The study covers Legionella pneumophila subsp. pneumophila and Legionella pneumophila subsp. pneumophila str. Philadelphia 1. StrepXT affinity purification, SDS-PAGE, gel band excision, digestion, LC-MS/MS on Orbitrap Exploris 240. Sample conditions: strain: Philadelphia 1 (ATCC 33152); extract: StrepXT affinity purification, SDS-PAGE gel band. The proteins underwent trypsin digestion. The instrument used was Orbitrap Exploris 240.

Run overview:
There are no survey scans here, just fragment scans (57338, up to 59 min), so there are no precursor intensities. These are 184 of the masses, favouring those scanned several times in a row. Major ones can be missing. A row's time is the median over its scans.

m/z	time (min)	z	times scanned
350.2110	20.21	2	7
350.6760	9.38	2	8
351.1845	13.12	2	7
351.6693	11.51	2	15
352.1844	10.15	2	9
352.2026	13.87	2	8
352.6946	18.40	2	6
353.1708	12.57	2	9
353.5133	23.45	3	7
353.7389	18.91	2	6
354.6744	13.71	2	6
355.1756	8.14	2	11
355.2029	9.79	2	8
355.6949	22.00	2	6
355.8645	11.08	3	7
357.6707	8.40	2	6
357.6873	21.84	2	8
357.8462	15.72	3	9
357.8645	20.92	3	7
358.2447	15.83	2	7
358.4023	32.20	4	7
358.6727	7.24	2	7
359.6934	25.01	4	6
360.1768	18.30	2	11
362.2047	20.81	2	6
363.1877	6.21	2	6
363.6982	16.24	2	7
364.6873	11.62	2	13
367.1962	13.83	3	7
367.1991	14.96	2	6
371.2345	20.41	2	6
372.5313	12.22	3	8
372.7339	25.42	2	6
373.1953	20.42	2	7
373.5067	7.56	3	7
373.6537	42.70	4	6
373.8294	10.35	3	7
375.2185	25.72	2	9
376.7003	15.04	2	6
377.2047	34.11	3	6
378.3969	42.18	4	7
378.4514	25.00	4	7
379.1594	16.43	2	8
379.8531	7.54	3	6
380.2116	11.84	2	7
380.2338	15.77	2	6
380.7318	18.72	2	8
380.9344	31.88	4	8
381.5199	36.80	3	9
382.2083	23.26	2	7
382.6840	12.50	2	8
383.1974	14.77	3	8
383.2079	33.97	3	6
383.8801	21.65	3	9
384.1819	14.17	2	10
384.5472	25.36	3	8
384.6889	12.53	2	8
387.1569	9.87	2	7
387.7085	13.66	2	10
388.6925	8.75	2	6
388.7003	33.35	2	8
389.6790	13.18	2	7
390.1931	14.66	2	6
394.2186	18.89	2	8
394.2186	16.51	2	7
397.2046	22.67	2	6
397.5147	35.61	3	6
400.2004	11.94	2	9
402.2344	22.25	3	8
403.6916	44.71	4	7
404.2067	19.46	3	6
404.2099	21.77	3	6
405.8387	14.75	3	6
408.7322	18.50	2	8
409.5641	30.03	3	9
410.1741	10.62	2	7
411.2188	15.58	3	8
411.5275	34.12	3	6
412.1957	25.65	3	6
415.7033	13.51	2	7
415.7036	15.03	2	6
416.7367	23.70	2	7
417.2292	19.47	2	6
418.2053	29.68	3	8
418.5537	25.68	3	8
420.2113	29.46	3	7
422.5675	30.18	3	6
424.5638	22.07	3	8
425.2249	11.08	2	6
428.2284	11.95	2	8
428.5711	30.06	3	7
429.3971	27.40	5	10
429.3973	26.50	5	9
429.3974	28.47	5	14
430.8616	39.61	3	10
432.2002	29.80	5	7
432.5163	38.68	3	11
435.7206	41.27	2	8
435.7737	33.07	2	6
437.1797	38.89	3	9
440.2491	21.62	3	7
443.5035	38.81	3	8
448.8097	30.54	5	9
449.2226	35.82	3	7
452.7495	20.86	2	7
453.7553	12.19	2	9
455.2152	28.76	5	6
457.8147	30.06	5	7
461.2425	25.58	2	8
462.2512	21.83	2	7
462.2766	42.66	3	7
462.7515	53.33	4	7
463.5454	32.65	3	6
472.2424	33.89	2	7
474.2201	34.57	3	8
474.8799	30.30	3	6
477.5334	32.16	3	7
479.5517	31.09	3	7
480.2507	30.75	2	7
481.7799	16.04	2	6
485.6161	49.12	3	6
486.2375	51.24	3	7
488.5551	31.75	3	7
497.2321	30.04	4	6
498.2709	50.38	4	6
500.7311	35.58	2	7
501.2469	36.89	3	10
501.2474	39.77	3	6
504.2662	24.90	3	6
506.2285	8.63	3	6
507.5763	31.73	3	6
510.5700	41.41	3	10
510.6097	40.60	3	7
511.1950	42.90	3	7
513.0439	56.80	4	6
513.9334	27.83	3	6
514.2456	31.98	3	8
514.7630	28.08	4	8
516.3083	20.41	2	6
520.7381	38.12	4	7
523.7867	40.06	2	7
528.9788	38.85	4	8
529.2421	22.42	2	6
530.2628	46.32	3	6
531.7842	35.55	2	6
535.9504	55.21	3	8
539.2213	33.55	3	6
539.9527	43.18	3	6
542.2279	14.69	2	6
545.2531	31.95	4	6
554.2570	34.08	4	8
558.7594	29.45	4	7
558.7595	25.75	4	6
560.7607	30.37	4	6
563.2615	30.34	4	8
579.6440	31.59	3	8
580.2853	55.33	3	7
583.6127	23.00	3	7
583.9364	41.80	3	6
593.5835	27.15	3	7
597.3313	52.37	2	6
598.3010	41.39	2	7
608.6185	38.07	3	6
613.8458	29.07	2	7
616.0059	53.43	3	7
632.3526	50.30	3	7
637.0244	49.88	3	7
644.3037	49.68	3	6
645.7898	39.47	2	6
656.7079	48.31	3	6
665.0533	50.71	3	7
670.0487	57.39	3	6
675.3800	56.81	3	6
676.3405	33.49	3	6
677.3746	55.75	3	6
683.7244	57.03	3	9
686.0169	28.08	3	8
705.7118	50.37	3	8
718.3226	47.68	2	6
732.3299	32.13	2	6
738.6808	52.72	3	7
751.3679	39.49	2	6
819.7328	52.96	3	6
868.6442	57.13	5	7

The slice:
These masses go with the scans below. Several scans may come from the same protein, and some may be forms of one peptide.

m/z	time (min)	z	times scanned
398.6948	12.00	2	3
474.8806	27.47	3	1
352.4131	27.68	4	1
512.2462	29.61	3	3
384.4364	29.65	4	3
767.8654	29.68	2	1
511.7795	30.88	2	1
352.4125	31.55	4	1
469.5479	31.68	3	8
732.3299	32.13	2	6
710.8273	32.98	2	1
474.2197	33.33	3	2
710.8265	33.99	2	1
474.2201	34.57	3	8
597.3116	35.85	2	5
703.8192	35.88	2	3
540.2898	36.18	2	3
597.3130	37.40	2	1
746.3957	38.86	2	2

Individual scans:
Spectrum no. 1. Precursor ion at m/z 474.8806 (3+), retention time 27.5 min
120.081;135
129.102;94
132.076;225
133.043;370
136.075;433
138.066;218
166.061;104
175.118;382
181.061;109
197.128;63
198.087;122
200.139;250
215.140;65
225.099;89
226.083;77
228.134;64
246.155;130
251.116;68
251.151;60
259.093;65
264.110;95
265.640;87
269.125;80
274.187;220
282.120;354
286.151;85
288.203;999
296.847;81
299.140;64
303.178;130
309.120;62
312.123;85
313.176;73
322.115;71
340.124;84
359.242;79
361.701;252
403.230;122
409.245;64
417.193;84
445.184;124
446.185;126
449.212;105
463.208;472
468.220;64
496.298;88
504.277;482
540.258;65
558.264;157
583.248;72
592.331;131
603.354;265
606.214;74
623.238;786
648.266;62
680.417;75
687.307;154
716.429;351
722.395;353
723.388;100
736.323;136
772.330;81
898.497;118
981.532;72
Suggested sequence: no reliable match

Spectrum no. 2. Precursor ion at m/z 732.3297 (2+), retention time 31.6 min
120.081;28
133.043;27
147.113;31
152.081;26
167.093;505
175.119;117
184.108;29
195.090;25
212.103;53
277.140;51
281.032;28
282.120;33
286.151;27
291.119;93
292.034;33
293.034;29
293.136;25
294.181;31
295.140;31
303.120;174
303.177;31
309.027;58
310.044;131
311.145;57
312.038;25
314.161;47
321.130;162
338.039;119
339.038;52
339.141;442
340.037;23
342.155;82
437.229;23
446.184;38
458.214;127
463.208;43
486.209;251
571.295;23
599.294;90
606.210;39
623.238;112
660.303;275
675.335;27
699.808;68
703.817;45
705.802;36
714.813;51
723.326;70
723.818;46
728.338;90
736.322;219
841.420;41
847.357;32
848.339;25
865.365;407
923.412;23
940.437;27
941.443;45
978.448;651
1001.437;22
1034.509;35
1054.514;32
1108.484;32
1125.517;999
Suggested sequence: GSH[+57.0215]FIELC[+57.0215]C[+57.0215]QR (0.90)
Interpreted peaks: [(120.08, "immonium F"), (133.04, "immonium C(cam)"), (175.12, "y1"), (282.12, "int. SH[+57.0215]"), (286.15, "y2-NH3"), (303.18, "y2"), (311.15, "a3"), (314.16, "int. H[+57.0215]F-CO"), (321.13, "b3-H2O"), (339.14, "b3"), (342.16, "int. H[+57.0215]F"), (446.18, "y3-NH3"), (458.21, "a4"), (463.21, "y3"), (486.21, "b4"), (571.30, "a5"), (599.29, "b5"), (606.21, "y4-NH3"), (623.24, "y4"), (660.30, "y9++"), (703.82, "y10++"), (723.33, "precursor-H2O++"), (723.82, "precursor-NH3++"), (728.34, "b6"), (736.32, "y5"), (841.42, "b7"), (847.36, "y6-H2O"), (848.34, "y6-NH3"), (865.37, "y6"), (978.45, "y7"), (1108.48, "y8-NH3"), (1125.52, "y8")]

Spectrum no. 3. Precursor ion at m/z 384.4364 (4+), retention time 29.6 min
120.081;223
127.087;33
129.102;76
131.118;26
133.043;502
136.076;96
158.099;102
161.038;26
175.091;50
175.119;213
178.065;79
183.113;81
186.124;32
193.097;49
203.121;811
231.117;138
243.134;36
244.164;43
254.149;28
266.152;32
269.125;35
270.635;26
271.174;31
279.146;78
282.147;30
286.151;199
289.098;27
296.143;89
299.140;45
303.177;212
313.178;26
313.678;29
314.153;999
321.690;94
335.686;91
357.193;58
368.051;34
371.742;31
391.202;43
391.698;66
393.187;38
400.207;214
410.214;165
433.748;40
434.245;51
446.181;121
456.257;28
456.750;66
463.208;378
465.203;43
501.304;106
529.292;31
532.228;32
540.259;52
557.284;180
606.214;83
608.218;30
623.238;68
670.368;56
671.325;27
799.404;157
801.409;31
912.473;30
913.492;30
Compared with scan 2, this peptide measures about 71.07 Da heavier. Shared peaks include that scan's y1, y2, y3 and y4. Shifted by that mass: that scan's b3 to 410.21 (b4 here), b4 to 557.28 (b5 here), b5 to 670.37 (b6 here), b6 to 799.40 (b7 here).
Suggested sequence: KGSHFIELC[+57.0215]C[+57.0215]QR (0.99)
Interpreted peaks: [(120.08, "immonium F"), (133.04, "immonium C(cam)"), (175.12, "y1"), (186.12, "b2"), (270.64, "b5-NH3++"), (279.15, "b5++"), (286.15, "y2-NH3"), (303.18, "y2"), (335.69, "b6++"), (391.20, "b7-H2O++"), (391.70, "b7-NH3++"), (393.19, "b4-NH3"), (400.21, "b7++"), (410.21, "b4"), (446.18, "y3-NH3"), (456.75, "b8++"), (463.21, "y3"), (540.26, "b5-NH3"), (557.28, "b5"), (606.21, "y4-NH3"), (623.24, "y4"), (670.37, "b6"), (799.40, "b7")]

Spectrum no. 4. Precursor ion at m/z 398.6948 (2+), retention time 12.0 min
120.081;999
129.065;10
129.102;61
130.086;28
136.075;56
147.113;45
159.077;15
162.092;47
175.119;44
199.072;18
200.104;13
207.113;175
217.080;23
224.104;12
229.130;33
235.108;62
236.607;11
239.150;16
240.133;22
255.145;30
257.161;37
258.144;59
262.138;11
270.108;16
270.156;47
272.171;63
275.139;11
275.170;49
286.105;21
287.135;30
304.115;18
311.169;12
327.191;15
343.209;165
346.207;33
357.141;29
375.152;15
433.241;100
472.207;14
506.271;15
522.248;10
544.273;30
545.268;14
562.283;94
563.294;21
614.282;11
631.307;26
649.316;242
Suggested sequence: FSESAQK (0.99)
Interpreted peaks: [(120.08, "immonium F"), (129.10, "y1-H2O"), (130.09, "y1-NH3"), (147.11, "y1"), (159.08, "int. SA"), (199.07, "int. SE-H2O"), (200.10, "int. AQ"), (207.11, "a2"), (217.08, "int. SE"), (235.11, "b2"), (257.16, "y2-H2O"), (258.14, "y2-NH3"), (275.17, "y2"), (286.11, "int. SES-H2O"), (287.14, "int. SAQ"), (304.12, "int. SES"), (346.21, "y3"), (375.15, "int. SESA"), (433.24, "y4"), (544.27, "y5-H2O"), (562.28, "y5"), (631.31, "y6-H2O"), (649.32, "y6")]

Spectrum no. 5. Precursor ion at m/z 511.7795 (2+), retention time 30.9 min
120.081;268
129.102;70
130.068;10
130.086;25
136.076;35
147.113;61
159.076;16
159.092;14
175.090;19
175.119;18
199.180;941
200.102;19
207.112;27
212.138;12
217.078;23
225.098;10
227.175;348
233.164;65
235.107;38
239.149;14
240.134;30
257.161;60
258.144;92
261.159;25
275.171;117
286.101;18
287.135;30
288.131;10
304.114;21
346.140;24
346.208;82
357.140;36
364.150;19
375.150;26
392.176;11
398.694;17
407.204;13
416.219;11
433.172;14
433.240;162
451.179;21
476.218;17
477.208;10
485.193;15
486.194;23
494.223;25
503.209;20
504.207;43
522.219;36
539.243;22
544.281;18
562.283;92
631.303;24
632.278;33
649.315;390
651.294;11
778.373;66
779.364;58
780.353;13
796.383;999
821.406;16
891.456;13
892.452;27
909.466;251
Against scan 4, the neutral mass is about 226.17 Da heavier. The peaks in common include that scan's y1, y2, y3, y4, y5 and y6.
Suggested sequence: ILFSESAQK (0.99)
Interpreted peaks: [(120.08, "immonium F"), (129.10, "y1-H2O"), (130.09, "y1-NH3"), (147.11, "y1"), (159.08, "int. SA"), (199.18, "a2"), (200.10, "int. AQ"), (207.11, "int. FS-CO"), (227.18, "b2"), (233.16, "int. LF-CO"), (235.11, "int. FS"), (257.16, "y2-H2O"), (258.14, "y2-NH3"), (261.16, "int. LF"), (275.17, "y2"), (286.10, "int. SES-H2O"), (287.14, "int. SAQ"), (304.11, "int. SES"), (346.14, "int. FSE-H2O"), (346.21, "y3"), (364.15, "int. FSE"), (375.15, "int. SESA"), (398.69, "y7++"), (433.24, "y4"), (451.18, "int. FSES"), (562.28, "y5"), (631.30, "y6-H2O"), (649.32, "y6"), (778.37, "y7-H2O"), (796.38, "y7"), (891.46, "y8-H2O"), (909.47, "y8")]

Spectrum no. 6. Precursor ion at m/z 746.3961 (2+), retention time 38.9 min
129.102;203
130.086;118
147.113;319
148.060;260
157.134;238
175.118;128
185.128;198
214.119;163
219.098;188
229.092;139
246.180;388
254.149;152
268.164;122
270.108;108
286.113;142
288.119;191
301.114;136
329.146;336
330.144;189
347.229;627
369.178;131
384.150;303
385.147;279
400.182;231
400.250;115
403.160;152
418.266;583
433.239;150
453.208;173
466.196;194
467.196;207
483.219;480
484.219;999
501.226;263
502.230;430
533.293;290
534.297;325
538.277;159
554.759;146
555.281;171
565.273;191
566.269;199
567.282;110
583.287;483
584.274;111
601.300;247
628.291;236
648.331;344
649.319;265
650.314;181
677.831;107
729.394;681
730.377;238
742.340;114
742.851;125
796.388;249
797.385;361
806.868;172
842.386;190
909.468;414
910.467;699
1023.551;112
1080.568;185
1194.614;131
Against scan 5, the neutral mass is about 469.23 Da heavier. Recurring here: that scan's y1, y4, y6, y7 and y8.
Suggested sequence: IANNGILFSESAQK (0.85)
Interpreted peaks: [(129.10, "y1-H2O"), (130.09, "y1-NH3"), (147.11, "y1"), (157.13, "a2"), (185.13, "b2"), (433.24, "y4"), (453.21, "b5-NH3"), (649.32, "y6"), (796.39, "y7"), (909.47, "y8")]

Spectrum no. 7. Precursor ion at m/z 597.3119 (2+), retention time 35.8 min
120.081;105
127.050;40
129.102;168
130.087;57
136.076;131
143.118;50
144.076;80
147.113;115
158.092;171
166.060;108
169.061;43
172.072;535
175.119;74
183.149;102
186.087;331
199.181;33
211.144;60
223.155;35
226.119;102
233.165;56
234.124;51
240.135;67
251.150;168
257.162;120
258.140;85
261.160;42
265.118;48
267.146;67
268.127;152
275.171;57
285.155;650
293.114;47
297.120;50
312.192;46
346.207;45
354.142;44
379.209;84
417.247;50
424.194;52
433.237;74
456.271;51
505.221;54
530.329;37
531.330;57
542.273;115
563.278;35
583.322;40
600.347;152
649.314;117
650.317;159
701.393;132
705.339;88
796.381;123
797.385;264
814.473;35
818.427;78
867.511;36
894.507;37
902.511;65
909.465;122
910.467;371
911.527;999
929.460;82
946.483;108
Relative to scan 5, this peptide measures about 171.06 Da heavier. Recurring here: scan 5's y1, y2, y3, y4, y6, y7 and y8.
Suggested sequence: NGILFSESAQK (0.99)
Interpreted peaks: [(120.08, "immonium F"), (129.10, "y1-H2O"), (130.09, "y1-NH3"), (144.08, "a2"), (147.11, "y1"), (172.07, "b2"), (257.16, "a3"), (267.15, "b3-H2O"), (268.13, "b3-NH3"), (275.17, "y2"), (285.16, "b3"), (346.21, "y3"), (433.24, "y4"), (649.31, "y6"), (796.38, "y7"), (909.47, "y8")]

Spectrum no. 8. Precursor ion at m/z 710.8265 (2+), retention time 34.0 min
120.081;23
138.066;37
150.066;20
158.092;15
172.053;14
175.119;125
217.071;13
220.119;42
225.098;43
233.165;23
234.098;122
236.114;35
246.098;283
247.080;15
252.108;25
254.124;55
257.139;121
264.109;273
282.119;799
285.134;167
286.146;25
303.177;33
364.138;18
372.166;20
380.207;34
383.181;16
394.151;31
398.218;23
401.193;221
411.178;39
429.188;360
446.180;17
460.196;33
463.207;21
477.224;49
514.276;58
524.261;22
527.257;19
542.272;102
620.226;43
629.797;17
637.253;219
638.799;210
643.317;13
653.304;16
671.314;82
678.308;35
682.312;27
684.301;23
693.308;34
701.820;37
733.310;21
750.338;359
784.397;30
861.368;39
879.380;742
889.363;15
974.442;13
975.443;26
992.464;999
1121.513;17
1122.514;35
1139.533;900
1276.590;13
Compared with scan 2, this peptide measures about 43.01 Da lighter. Recurring here: scan 2's y1 and y2. Moved by the same mass, divided by the ion's charge: that scan's y9++ to 638.80, y10++ to 682.31.
Suggested sequence: GSHFIELC[+57.0215]C[+71.0371]QR (0.90)
Interpreted peaks: [(120.08, "immonium F"), (158.09, "y1-NH3"), (175.12, "y1"), (225.10, "int. SH"), (254.12, "a3"), (257.14, "int. HF-CO"), (264.11, "b3-H2O"), (282.12, "b3"), (285.13, "int. HF"), (303.18, "y2"), (372.17, "int. SHF"), (398.22, "int. HFI"), (401.19, "a4"), (411.18, "b4-H2O"), (429.19, "b4"), (460.20, "y3-NH3"), (477.22, "y3"), (514.28, "a5"), (524.26, "b5-H2O"), (527.26, "int. HFIE"), (542.27, "b5"), (620.23, "y4-NH3"), (629.80, "y9-H2O++"), (637.25, "y4"), (638.80, "y9++"), (643.32, "a6"), (653.30, "b6-H2O"), (671.31, "b6"), (682.31, "y10++"), (701.82, "precursor-H2O++"), (733.31, "y5-NH3"), (750.34, "y5"), (784.40, "b7"), (861.37, "y6-H2O"), (879.38, "y6"), (975.44, "y7-NH3"), (992.46, "y7"), (1121.51, "y8-H2O"), (1122.51, "y8-NH3"), (1139.53, "y8"), (1276.59, "y9")]

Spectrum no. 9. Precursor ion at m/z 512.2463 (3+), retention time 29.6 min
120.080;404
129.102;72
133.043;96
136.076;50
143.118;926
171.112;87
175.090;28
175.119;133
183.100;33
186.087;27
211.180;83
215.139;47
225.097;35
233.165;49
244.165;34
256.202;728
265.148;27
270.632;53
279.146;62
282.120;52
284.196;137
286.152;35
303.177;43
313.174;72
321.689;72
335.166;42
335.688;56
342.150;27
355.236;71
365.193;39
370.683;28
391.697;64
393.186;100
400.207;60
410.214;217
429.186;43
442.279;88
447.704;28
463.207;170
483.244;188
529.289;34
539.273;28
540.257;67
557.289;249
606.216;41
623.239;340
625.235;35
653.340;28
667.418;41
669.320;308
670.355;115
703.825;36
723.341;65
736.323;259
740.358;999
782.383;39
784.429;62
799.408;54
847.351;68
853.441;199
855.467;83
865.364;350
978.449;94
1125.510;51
The same neutral mass as scan 3, at another charge and at about the same time. The peaks in common include scan 3's b5++, b6++, b7, b7++, y1, y2, y3 and y4.
Suggested sequence: KGSHFIELC[+57.0215]C[+57.0215]QR (0.99)
Interpreted peaks: [(120.08, "immonium F"), (133.04, "immonium C(cam)"), (175.12, "y1"), (270.63, "b5-NH3++"), (279.15, "b5++"), (282.12, "int. GSH"), (286.15, "y2-NH3"), (303.18, "y2"), (335.69, "b6++"), (391.70, "b7-NH3++"), (393.19, "b4-NH3"), (400.21, "b7++"), (410.21, "b4"), (429.19, "int. GSHF"), (463.21, "y3"), (529.29, "a5"), (539.27, "b5-H2O"), (540.26, "b5-NH3"), (557.29, "b5"), (606.22, "y4-NH3"), (623.24, "y4"), (653.34, "b6-NH3"), (703.83, "y11++"), (736.32, "y5"), (782.38, "b7-NH3"), (799.41, "b7"), (847.35, "y6-H2O"), (865.36, "y6"), (978.45, "y7"), (1125.51, "y8")]

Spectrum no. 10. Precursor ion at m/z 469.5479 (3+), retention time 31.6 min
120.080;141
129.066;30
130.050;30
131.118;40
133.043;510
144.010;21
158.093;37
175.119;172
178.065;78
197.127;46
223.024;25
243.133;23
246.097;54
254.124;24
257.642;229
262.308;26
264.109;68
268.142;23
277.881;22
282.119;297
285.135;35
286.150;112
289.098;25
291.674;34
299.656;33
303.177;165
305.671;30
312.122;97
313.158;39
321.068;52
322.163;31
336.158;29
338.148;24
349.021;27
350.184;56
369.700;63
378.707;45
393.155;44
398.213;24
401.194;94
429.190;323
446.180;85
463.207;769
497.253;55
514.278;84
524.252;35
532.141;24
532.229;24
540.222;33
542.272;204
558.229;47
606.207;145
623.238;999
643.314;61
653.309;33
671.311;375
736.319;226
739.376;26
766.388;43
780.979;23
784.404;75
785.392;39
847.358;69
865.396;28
Compared with scan 2, the neutral mass is about 57.02 Da lighter. Recurring here: that scan's y1, y2, y3, y4 and y5. Moved by the same mass: scan 2's b3 to 282.12, b4 to 429.19, b5 to 542.27, b6 to 671.31, b7 to 784.40.
Suggested sequence: GSHFIELC[+57.0215]C[+57.0215]QR (0.99)
Interpreted peaks: [(120.08, "immonium F"), (133.04, "immonium C(cam)"), (158.09, "y1-NH3"), (175.12, "y1"), (243.13, "int. IE"), (254.12, "a3"), (264.11, "b3-H2O"), (282.12, "b3"), (285.14, "int. HF"), (286.15, "y2-NH3"), (289.10, "int. C[+57.0215]Q"), (303.18, "y2"), (312.12, "y4++"), (321.07, "int. C[+57.0215]C[+57.0215]"), (336.16, "b6++"), (401.19, "a4"), (429.19, "b4"), (446.18, "y3-NH3"), (463.21, "y3"), (514.28, "a5"), (542.27, "b5"), (606.21, "y4-NH3"), (623.24, "y4"), (653.31, "b6-H2O"), (671.31, "b6"), (736.32, "y5"), (766.39, "b7-H2O"), (784.40, "b7"), (847.36, "y6-H2O")]

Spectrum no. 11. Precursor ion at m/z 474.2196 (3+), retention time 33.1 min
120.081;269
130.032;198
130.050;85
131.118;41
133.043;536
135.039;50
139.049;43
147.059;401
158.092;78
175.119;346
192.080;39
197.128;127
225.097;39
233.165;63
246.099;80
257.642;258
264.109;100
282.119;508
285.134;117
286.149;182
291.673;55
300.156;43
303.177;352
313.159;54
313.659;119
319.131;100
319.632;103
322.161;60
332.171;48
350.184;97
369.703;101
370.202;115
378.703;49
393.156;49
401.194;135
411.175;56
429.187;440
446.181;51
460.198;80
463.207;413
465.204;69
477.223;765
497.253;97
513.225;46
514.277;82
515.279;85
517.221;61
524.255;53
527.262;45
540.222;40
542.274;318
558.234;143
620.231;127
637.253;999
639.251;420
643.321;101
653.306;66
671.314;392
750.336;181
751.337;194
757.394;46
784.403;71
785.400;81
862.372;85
Same neutral mass as scan 8, in a different charge state. Shared peaks include scan 8's b5, b6, b7, y1, y2, y3, y4 and y5.
Suggested sequence: GSHFIELC[+57.0215]C[+71.0371]QR (0.90)
Interpreted peaks: [(120.08, "immonium F"), (133.04, "immonium C(cam)"), (158.09, "y1-NH3"), (175.12, "y1"), (225.10, "int. SH"), (264.11, "b3-H2O"), (282.12, "b3"), (285.13, "int. HF"), (286.15, "y2-NH3"), (303.18, "y2"), (319.13, "y4++"), (401.19, "a4"), (411.18, "b4-H2O"), (429.19, "b4"), (460.20, "y3-NH3"), (477.22, "y3"), (514.28, "a5"), (527.26, "int. HFIE"), (542.27, "b5"), (620.23, "y4-NH3"), (637.25, "y4"), (643.32, "a6"), (653.31, "b6-H2O"), (671.31, "b6"), (750.34, "y5"), (784.40, "b7")]

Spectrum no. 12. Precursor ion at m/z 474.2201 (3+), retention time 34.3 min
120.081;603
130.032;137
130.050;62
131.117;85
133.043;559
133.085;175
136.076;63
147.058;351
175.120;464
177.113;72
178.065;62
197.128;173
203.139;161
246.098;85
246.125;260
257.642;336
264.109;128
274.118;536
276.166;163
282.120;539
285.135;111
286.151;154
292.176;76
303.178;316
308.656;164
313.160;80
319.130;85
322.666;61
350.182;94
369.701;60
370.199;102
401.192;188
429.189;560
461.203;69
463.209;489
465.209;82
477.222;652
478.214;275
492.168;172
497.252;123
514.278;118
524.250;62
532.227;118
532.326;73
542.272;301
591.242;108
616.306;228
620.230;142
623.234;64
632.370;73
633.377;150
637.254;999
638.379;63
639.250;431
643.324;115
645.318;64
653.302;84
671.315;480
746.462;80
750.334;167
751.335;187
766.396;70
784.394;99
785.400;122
Same neutral mass as scan 8, in a different charge state and at about the same time. The peaks in common include scan 8's b5, b6, b7, y1, y2, y3, y4 and y5.
Suggested sequence: GSHFIELC[+57.0215]C[+71.0371]QR (0.90)
Interpreted peaks: [(120.08, "immonium F"), (133.04, "immonium C(cam)"), (175.12, "y1"), (264.11, "b3-H2O"), (282.12, "b3"), (285.14, "int. HF"), (286.15, "y2-NH3"), (303.18, "y2"), (319.13, "y4++"), (401.19, "a4"), (429.19, "b4"), (477.22, "y3"), (514.28, "a5"), (542.27, "b5"), (620.23, "y4-NH3"), (637.25, "y4"), (643.32, "a6"), (653.30, "b6-H2O"), (671.32, "b6"), (750.33, "y5"), (766.40, "b7-H2O"), (784.39, "b7")]

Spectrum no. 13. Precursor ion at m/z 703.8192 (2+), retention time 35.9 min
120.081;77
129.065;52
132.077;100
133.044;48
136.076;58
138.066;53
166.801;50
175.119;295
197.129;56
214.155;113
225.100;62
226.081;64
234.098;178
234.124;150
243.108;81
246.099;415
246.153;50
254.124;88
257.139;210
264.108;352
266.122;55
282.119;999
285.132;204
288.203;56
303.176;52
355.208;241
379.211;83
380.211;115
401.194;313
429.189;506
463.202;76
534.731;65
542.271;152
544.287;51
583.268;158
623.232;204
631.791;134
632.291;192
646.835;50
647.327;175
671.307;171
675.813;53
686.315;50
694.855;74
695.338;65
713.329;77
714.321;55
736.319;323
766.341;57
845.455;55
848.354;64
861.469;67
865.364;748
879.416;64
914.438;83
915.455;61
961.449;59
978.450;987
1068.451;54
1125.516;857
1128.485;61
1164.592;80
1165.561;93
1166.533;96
The same neutral mass as scan 10, in a different charge state, but 4 min later. Recurring here: that scan's b4, b5, b6, y1, y2, y3, y4 and y5.
Suggested sequence: GSHFIELC[+57.0215]C[+57.0215]QR (0.99)
Interpreted peaks: [(120.08, "immonium F"), (133.04, "immonium C(cam)"), (175.12, "y1"), (225.10, "int. SH"), (254.12, "a3"), (257.14, "int. HF-CO"), (264.11, "b3-H2O"), (282.12, "b3"), (285.13, "int. HF"), (303.18, "y2"), (401.19, "a4"), (429.19, "b4"), (463.20, "y3"), (542.27, "b5"), (623.23, "y4"), (631.79, "y9++"), (632.29, "y9++ isotope"), (671.31, "b6"), (736.32, "y5"), (865.36, "y6"), (978.45, "y7"), (1125.52, "y8")]

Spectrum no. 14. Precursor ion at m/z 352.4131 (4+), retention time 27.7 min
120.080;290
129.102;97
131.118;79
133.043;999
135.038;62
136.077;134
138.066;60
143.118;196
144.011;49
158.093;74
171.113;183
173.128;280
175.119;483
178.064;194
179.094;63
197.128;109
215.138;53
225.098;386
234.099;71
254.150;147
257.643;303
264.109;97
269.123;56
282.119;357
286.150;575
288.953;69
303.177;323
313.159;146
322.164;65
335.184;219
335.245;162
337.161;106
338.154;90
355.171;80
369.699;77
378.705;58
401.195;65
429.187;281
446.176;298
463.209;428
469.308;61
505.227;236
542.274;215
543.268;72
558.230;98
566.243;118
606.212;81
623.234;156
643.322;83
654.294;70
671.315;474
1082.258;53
Same neutral mass as scan 13, in a different charge state, but 8 min earlier. Shared peaks include scan 13's b3, b4, b5, b6, y1, y2, y3 and y4.
Suggested sequence: GSHFIELC[+57.0215]C[+57.0215]QR (0.99)
Interpreted peaks: [(120.08, "immonium F"), (133.04, "immonium C(cam)"), (158.09, "y1-NH3"), (175.12, "y1"), (225.10, "int. SH"), (264.11, "b3-H2O"), (282.12, "b3"), (286.15, "y2-NH3"), (303.18, "y2"), (401.20, "a4"), (429.19, "b4"), (446.18, "y3-NH3"), (463.21, "y3"), (542.27, "b5"), (606.21, "y4-NH3"), (623.23, "y4"), (643.32, "a6"), (671.32, "b6")]

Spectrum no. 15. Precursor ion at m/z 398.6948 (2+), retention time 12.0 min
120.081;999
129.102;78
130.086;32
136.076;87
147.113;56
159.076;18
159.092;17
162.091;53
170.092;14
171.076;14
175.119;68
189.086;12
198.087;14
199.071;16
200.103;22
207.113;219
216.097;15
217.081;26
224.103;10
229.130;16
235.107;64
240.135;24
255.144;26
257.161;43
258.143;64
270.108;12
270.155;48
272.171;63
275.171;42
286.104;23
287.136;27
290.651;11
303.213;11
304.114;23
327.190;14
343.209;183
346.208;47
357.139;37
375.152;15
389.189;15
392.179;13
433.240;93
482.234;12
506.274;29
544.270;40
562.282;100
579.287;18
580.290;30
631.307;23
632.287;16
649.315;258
The same precursor as scan 4 and at about the same time. Shared peaks include scan 4's b2, y1, y2, y3, y4, y5 and y6.
Suggested sequence: FSESAQK (0.99)
Interpreted peaks: [(120.08, "immonium F"), (129.10, "y1-H2O"), (130.09, "y1-NH3"), (147.11, "y1"), (159.08, "int. SA"), (189.09, "int. SE-CO"), (199.07, "int. SE-H2O"), (200.10, "int. AQ"), (207.11, "a2"), (217.08, "int. SE"), (235.11, "b2"), (257.16, "y2-H2O"), (258.14, "y2-NH3"), (275.17, "y2"), (286.10, "int. SES-H2O"), (287.14, "int. SAQ"), (304.11, "int. SES"), (346.21, "y3"), (375.15, "int. SESA"), (433.24, "y4"), (544.27, "y5-H2O"), (562.28, "y5"), (631.31, "y6-H2O"), (632.29, "y6-NH3"), (649.32, "y6")]

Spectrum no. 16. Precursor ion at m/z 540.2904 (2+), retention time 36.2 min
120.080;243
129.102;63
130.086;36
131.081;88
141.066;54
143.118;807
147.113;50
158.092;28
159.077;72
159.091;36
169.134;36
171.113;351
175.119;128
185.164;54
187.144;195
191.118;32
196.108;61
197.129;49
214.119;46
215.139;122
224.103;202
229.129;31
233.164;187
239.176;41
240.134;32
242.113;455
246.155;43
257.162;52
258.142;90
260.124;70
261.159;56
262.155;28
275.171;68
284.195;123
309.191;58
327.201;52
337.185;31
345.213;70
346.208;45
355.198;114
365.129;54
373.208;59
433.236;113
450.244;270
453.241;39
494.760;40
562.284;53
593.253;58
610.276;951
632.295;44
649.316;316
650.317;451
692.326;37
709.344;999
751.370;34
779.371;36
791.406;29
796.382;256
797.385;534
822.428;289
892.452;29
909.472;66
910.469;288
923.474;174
Compared with scan 5, the neutral mass is about 57.02 Da heavier. Shared peaks include that scan's y1, y2, y3, y4, y5, y6, y7 and y8. Shifted by that mass: scan 5's b2 to 284.20 (b3 here).
Suggested sequence: GILFSESAQK (0.99)
Interpreted peaks: [(120.08, "immonium F"), (129.10, "y1-H2O"), (130.09, "y1-NH3"), (143.12, "a2"), (147.11, "y1"), (171.11, "b2"), (257.16, "y2-H2O"), (258.14, "y2-NH3"), (275.17, "y2"), (284.20, "b3"), (346.21, "y3"), (433.24, "y4"), (562.28, "y5"), (632.30, "y6-NH3"), (649.32, "y6"), (796.38, "y7"), (909.47, "y8")]

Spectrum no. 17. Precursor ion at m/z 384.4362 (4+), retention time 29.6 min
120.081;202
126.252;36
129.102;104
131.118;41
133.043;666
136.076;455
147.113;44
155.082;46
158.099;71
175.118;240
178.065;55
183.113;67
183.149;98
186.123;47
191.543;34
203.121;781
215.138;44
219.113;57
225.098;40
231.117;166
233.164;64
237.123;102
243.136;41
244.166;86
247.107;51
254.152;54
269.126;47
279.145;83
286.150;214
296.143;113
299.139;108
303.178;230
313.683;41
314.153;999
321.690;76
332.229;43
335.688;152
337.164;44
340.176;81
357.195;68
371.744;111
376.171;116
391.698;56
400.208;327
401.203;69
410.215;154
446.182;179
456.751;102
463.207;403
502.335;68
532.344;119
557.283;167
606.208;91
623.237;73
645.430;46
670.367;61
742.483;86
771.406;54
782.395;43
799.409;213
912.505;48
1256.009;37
The same precursor as scan 3 and at about the same time. Recurring here: that scan's b6++, b7, b7++, b8++, y1, y2, y3 and y4.
Suggested sequence: KGSHFIELC[+57.0215]C[+57.0215]QR (0.99)
Interpreted peaks: [(120.08, "immonium F"), (133.04, "immonium C(cam)"), (175.12, "y1"), (186.12, "b2"), (279.15, "b5++"), (286.15, "y2-NH3"), (303.18, "y2"), (335.69, "b6++"), (391.70, "b7-NH3++"), (400.21, "b7++"), (410.22, "b4"), (446.18, "y3-NH3"), (456.75, "b8++"), (463.21, "y3"), (557.28, "b5"), (606.21, "y4-NH3"), (623.24, "y4"), (670.37, "b6"), (799.41, "b7")]

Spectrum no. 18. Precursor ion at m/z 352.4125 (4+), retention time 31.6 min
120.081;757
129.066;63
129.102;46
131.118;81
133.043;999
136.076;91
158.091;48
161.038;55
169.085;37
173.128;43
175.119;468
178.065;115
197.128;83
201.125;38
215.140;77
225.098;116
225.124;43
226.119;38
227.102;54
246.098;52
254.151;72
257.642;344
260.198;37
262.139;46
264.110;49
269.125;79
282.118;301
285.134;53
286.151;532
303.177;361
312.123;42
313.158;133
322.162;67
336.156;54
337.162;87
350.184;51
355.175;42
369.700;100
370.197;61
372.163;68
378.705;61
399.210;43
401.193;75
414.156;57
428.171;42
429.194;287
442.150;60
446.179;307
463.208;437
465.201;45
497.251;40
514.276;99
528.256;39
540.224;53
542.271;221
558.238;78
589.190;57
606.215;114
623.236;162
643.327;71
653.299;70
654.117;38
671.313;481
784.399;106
Same neutral mass as scan 10, in a different charge state and at about the same time. Recurring here: scan 10's b6, b6++, b7, y1, y2, y3, y4 and y4++.
Suggested sequence: GSHFIELC[+57.0215]C[+57.0215]QR (0.99)
Interpreted peaks: [(120.08, "immonium F"), (133.04, "immonium C(cam)"), (158.09, "y1-NH3"), (175.12, "y1"), (225.10, "int. SH"), (264.11, "b3-H2O"), (282.12, "b3"), (285.13, "int. HF"), (286.15, "y2-NH3"), (303.18, "y2"), (312.12, "y4++"), (336.16, "b6++"), (372.16, "int. SHF"), (446.18, "y3-NH3"), (463.21, "y3"), (514.28, "a5"), (542.27, "b5"), (606.22, "y4-NH3"), (623.24, "y4"), (653.30, "b6-H2O"), (671.31, "b6"), (784.40, "b7")]

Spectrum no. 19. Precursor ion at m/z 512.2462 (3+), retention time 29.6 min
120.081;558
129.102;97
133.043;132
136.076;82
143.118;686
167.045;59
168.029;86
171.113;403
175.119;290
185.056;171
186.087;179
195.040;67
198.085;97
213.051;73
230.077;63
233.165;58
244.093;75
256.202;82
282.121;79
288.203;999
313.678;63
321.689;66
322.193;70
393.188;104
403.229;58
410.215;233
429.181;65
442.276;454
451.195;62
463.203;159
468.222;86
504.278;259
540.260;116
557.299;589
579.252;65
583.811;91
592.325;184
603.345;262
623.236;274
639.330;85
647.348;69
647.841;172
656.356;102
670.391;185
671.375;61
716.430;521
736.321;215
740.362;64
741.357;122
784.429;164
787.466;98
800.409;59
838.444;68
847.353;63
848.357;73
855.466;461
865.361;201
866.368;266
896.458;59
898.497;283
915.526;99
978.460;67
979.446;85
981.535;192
The same neutral mass as scan 3, at another charge and at about the same time. The peaks in common include that scan's b4, y1, y3 and y4.
Suggested sequence: KGSHFIELC[+57.0215]C[+57.0215]QR (0.99)
Interpreted peaks: [(120.08, "immonium F"), (133.04, "immonium C(cam)"), (175.12, "y1"), (393.19, "b4-NH3"), (410.22, "b4"), (463.20, "y3"), (540.26, "b5-NH3"), (623.24, "y4"), (736.32, "y5"), (847.35, "y6-H2O"), (865.36, "y6"), (978.46, "y7")]

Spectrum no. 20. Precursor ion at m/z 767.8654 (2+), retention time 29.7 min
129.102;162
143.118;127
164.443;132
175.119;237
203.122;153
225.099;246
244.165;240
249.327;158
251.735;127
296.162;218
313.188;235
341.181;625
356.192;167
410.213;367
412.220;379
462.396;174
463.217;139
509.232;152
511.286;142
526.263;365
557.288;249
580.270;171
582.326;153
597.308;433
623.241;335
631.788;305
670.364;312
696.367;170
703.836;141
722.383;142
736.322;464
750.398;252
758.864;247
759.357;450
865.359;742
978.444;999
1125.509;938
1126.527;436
The same neutral mass as scan 3, at another charge and at about the same time. Recurring here: scan 3's b4, b5, b6, y1 and y4.
Suggested sequence: KGSHFIELC[+57.0215]C[+57.0215]QR (0.99)
Interpreted peaks: [(175.12, "y1"), (225.10, "int. SH"), (410.21, "b4"), (557.29, "b5"), (623.24, "y4"), (631.79, "y9++"), (670.36, "b6"), (736.32, "y5"), (758.86, "precursor-H2O++"), (759.36, "precursor-NH3++"), (865.36, "y6"), (978.44, "y7"), (1125.51, "y8")]

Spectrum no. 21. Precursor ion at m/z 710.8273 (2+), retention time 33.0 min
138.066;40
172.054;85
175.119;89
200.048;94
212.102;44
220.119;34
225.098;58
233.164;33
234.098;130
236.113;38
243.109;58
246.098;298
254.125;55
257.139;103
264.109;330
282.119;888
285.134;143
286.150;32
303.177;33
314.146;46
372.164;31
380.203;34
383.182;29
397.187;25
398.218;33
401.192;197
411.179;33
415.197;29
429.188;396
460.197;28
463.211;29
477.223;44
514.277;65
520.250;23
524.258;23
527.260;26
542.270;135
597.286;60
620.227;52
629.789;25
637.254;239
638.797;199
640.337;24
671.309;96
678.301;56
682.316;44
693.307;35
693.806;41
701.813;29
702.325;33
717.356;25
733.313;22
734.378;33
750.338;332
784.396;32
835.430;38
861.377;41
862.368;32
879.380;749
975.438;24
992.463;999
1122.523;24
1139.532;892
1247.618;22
Same neutral mass as scan 12, in a different charge state. Recurring here: that scan's b5, b6, b7, y1, y2, y3, y4 and y5.
Suggested sequence: GSHFIELC[+57.0215]C[+71.0371]QR (0.90)
Interpreted peaks: [(175.12, "y1"), (225.10, "int. SH"), (254.13, "a3"), (257.14, "int. HF-CO"), (264.11, "b3-H2O"), (282.12, "b3"), (285.13, "int. HF"), (286.15, "y2-NH3"), (303.18, "y2"), (372.16, "int. SHF"), (398.22, "int. HFI"), (401.19, "a4"), (411.18, "b4-H2O"), (429.19, "b4"), (460.20, "y3-NH3"), (477.22, "y3"), (514.28, "a5"), (524.26, "b5-H2O"), (527.26, "int. HFIE"), (542.27, "b5"), (620.23, "y4-NH3"), (629.79, "y9-H2O++"), (637.25, "y4"), (638.80, "y9++"), (671.31, "b6"), (682.32, "y10++"), (701.81, "precursor-H2O++"), (733.31, "y5-NH3"), (750.34, "y5"), (784.40, "b7"), (861.38, "y6-H2O"), (879.38, "y6"), (975.44, "y7-NH3"), (992.46, "y7"), (1139.53, "y8")]

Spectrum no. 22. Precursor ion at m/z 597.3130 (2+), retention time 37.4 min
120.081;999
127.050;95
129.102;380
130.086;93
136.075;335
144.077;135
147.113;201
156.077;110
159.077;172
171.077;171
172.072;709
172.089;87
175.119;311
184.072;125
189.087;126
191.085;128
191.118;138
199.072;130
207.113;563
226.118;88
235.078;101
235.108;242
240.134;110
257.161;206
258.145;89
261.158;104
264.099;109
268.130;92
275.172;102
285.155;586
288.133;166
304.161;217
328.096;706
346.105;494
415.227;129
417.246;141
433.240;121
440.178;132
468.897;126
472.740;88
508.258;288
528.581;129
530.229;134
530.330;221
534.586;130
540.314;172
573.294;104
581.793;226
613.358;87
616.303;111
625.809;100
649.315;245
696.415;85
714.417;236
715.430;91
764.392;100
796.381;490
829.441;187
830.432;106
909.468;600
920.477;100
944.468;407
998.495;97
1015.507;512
The same precursor as scan 7, but 2 min later. Shared peaks include that scan's b2, b3, y1, y2, y4, y6, y7 and y8.
Suggested sequence: NGILFSESAQK (0.99)
Interpreted peaks: [(120.08, "immonium F"), (129.10, "y1-H2O"), (130.09, "y1-NH3"), (144.08, "a2"), (147.11, "y1"), (172.07, "b2"), (257.16, "a3"), (258.15, "y2-NH3"), (268.13, "b3-NH3"), (275.17, "y2"), (285.16, "b3"), (415.23, "y4-H2O"), (433.24, "y4"), (649.32, "y6"), (796.38, "y7"), (909.47, "y8")]

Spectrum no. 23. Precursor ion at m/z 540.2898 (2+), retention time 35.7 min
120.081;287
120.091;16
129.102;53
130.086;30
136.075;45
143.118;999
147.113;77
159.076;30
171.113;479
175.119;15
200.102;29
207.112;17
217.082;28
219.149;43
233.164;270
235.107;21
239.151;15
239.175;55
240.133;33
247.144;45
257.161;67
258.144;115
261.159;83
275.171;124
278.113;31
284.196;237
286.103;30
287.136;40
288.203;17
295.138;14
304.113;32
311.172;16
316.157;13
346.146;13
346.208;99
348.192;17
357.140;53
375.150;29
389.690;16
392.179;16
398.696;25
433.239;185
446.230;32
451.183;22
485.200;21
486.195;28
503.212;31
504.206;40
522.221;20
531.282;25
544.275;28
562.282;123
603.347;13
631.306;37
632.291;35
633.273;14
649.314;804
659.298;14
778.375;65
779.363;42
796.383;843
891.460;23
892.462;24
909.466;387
The same precursor as scan 16 and at about the same time. The peaks in common include that scan's y1, y2, y3, y4, y5, y6, y7 and y8.
Suggested sequence: GILFSESAQK (0.99)
Interpreted peaks: [(120.08, "immonium F"), (129.10, "y1-H2O"), (130.09, "y1-NH3"), (143.12, "a2"), (147.11, "y1"), (159.08, "int. SA"), (171.11, "b2"), (200.10, "int. AQ"), (207.11, "int. FS-CO"), (217.08, "int. SE"), (233.16, "int. LF-CO"), (235.11, "int. FS"), (257.16, "y2-H2O"), (258.14, "y2-NH3"), (261.16, "int. LF"), (275.17, "y2"), (284.20, "b3"), (286.10, "int. SES-H2O"), (287.14, "int. SAQ"), (304.11, "int. SES"), (316.16, "y6-H2O++"), (346.21, "y3"), (348.19, "int. LFS"), (375.15, "int. SESA"), (389.69, "y7-H2O++"), (398.70, "y7++"), (433.24, "y4"), (446.23, "y8-H2O++"), (451.18, "int. FSES"), (531.28, "precursor-H2O++"), (544.28, "y5-H2O"), (562.28, "y5"), (631.31, "y6-H2O"), (632.29, "y6-NH3"), (649.31, "y6"), (778.38, "y7-H2O"), (779.36, "y7-NH3"), (796.38, "y7"), (891.46, "y8-H2O"), (892.46, "y8-H2O isotope"), (909.47, "y8")]

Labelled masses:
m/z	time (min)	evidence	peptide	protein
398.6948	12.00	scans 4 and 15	FSESAQK	Propionyl CoA carboxylase beta subunit (Q5ZUH1)
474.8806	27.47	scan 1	unknown	-
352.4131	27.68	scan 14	GSHFIELC[+57.0215]C[+57.0215]QR	Propionyl CoA carboxylase beta subunit (Q5ZUH1)
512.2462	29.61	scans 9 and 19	KGSHFIELC[+57.0215]C[+57.0215]QR	Propionyl CoA carboxylase beta subunit (Q5ZUH1)
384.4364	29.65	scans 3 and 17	KGSHFIELC[+57.0215]C[+57.0215]QR	Propionyl CoA carboxylase beta subunit (Q5ZUH1)
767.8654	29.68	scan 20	KGSHFIELC[+57.0215]C[+57.0215]QR	Propionyl CoA carboxylase beta subunit (Q5ZUH1)
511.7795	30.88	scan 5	ILFSESAQK	Propionyl CoA carboxylase beta subunit (Q5ZUH1)
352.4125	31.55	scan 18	GSHFIELC[+57.0215]C[+57.0215]QR	Propionyl CoA carboxylase beta subunit (Q5ZUH1)
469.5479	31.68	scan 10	GSHFIELC[+57.0215]C[+57.0215]QR	Propionyl CoA carboxylase beta subunit (Q5ZUH1)
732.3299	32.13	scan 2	GSH[+57.0215]FIELC[+57.0215]C[+57.0215]QR	Propionyl CoA carboxylase beta subunit (Q5ZUH1)
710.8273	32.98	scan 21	GSHFIELC[+57.0215]C[+71.0371]QR	Propionyl CoA carboxylase beta subunit (Q5ZUH1)
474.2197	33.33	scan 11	GSHFIELC[+57.0215]C[+71.0371]QR	Propionyl CoA carboxylase beta subunit (Q5ZUH1)
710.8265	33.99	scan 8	GSHFIELC[+57.0215]C[+71.0371]QR	Propionyl CoA carboxylase beta subunit (Q5ZUH1)
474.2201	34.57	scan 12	GSHFIELC[+57.0215]C[+71.0371]QR	Propionyl CoA carboxylase beta subunit (Q5ZUH1)
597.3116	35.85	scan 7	NGILFSESAQK	Propionyl CoA carboxylase beta subunit (Q5ZUH1)
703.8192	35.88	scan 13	GSHFIELC[+57.0215]C[+57.0215]QR	Propionyl CoA carboxylase beta subunit (Q5ZUH1)
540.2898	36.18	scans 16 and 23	GILFSESAQK	Propionyl CoA carboxylase beta subunit (Q5ZUH1)
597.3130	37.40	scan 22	NGILFSESAQK	Propionyl CoA carboxylase beta subunit (Q5ZUH1)
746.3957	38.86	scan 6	IANNGILFSESAQK	Propionyl CoA carboxylase beta subunit (Q5ZUH1)

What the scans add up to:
- Scans 2, 3, 4, 5, 6, 7, 8, 9, 10, 11, 12, 13, 14, 15, 16, 17, 18, 19, 20, 21, 22 and 23: 7 peptides of Propionyl CoA carboxylase beta subunit (lpg1827, Q5ZUH1). These scans cover residues 342-366 of its 535 residues.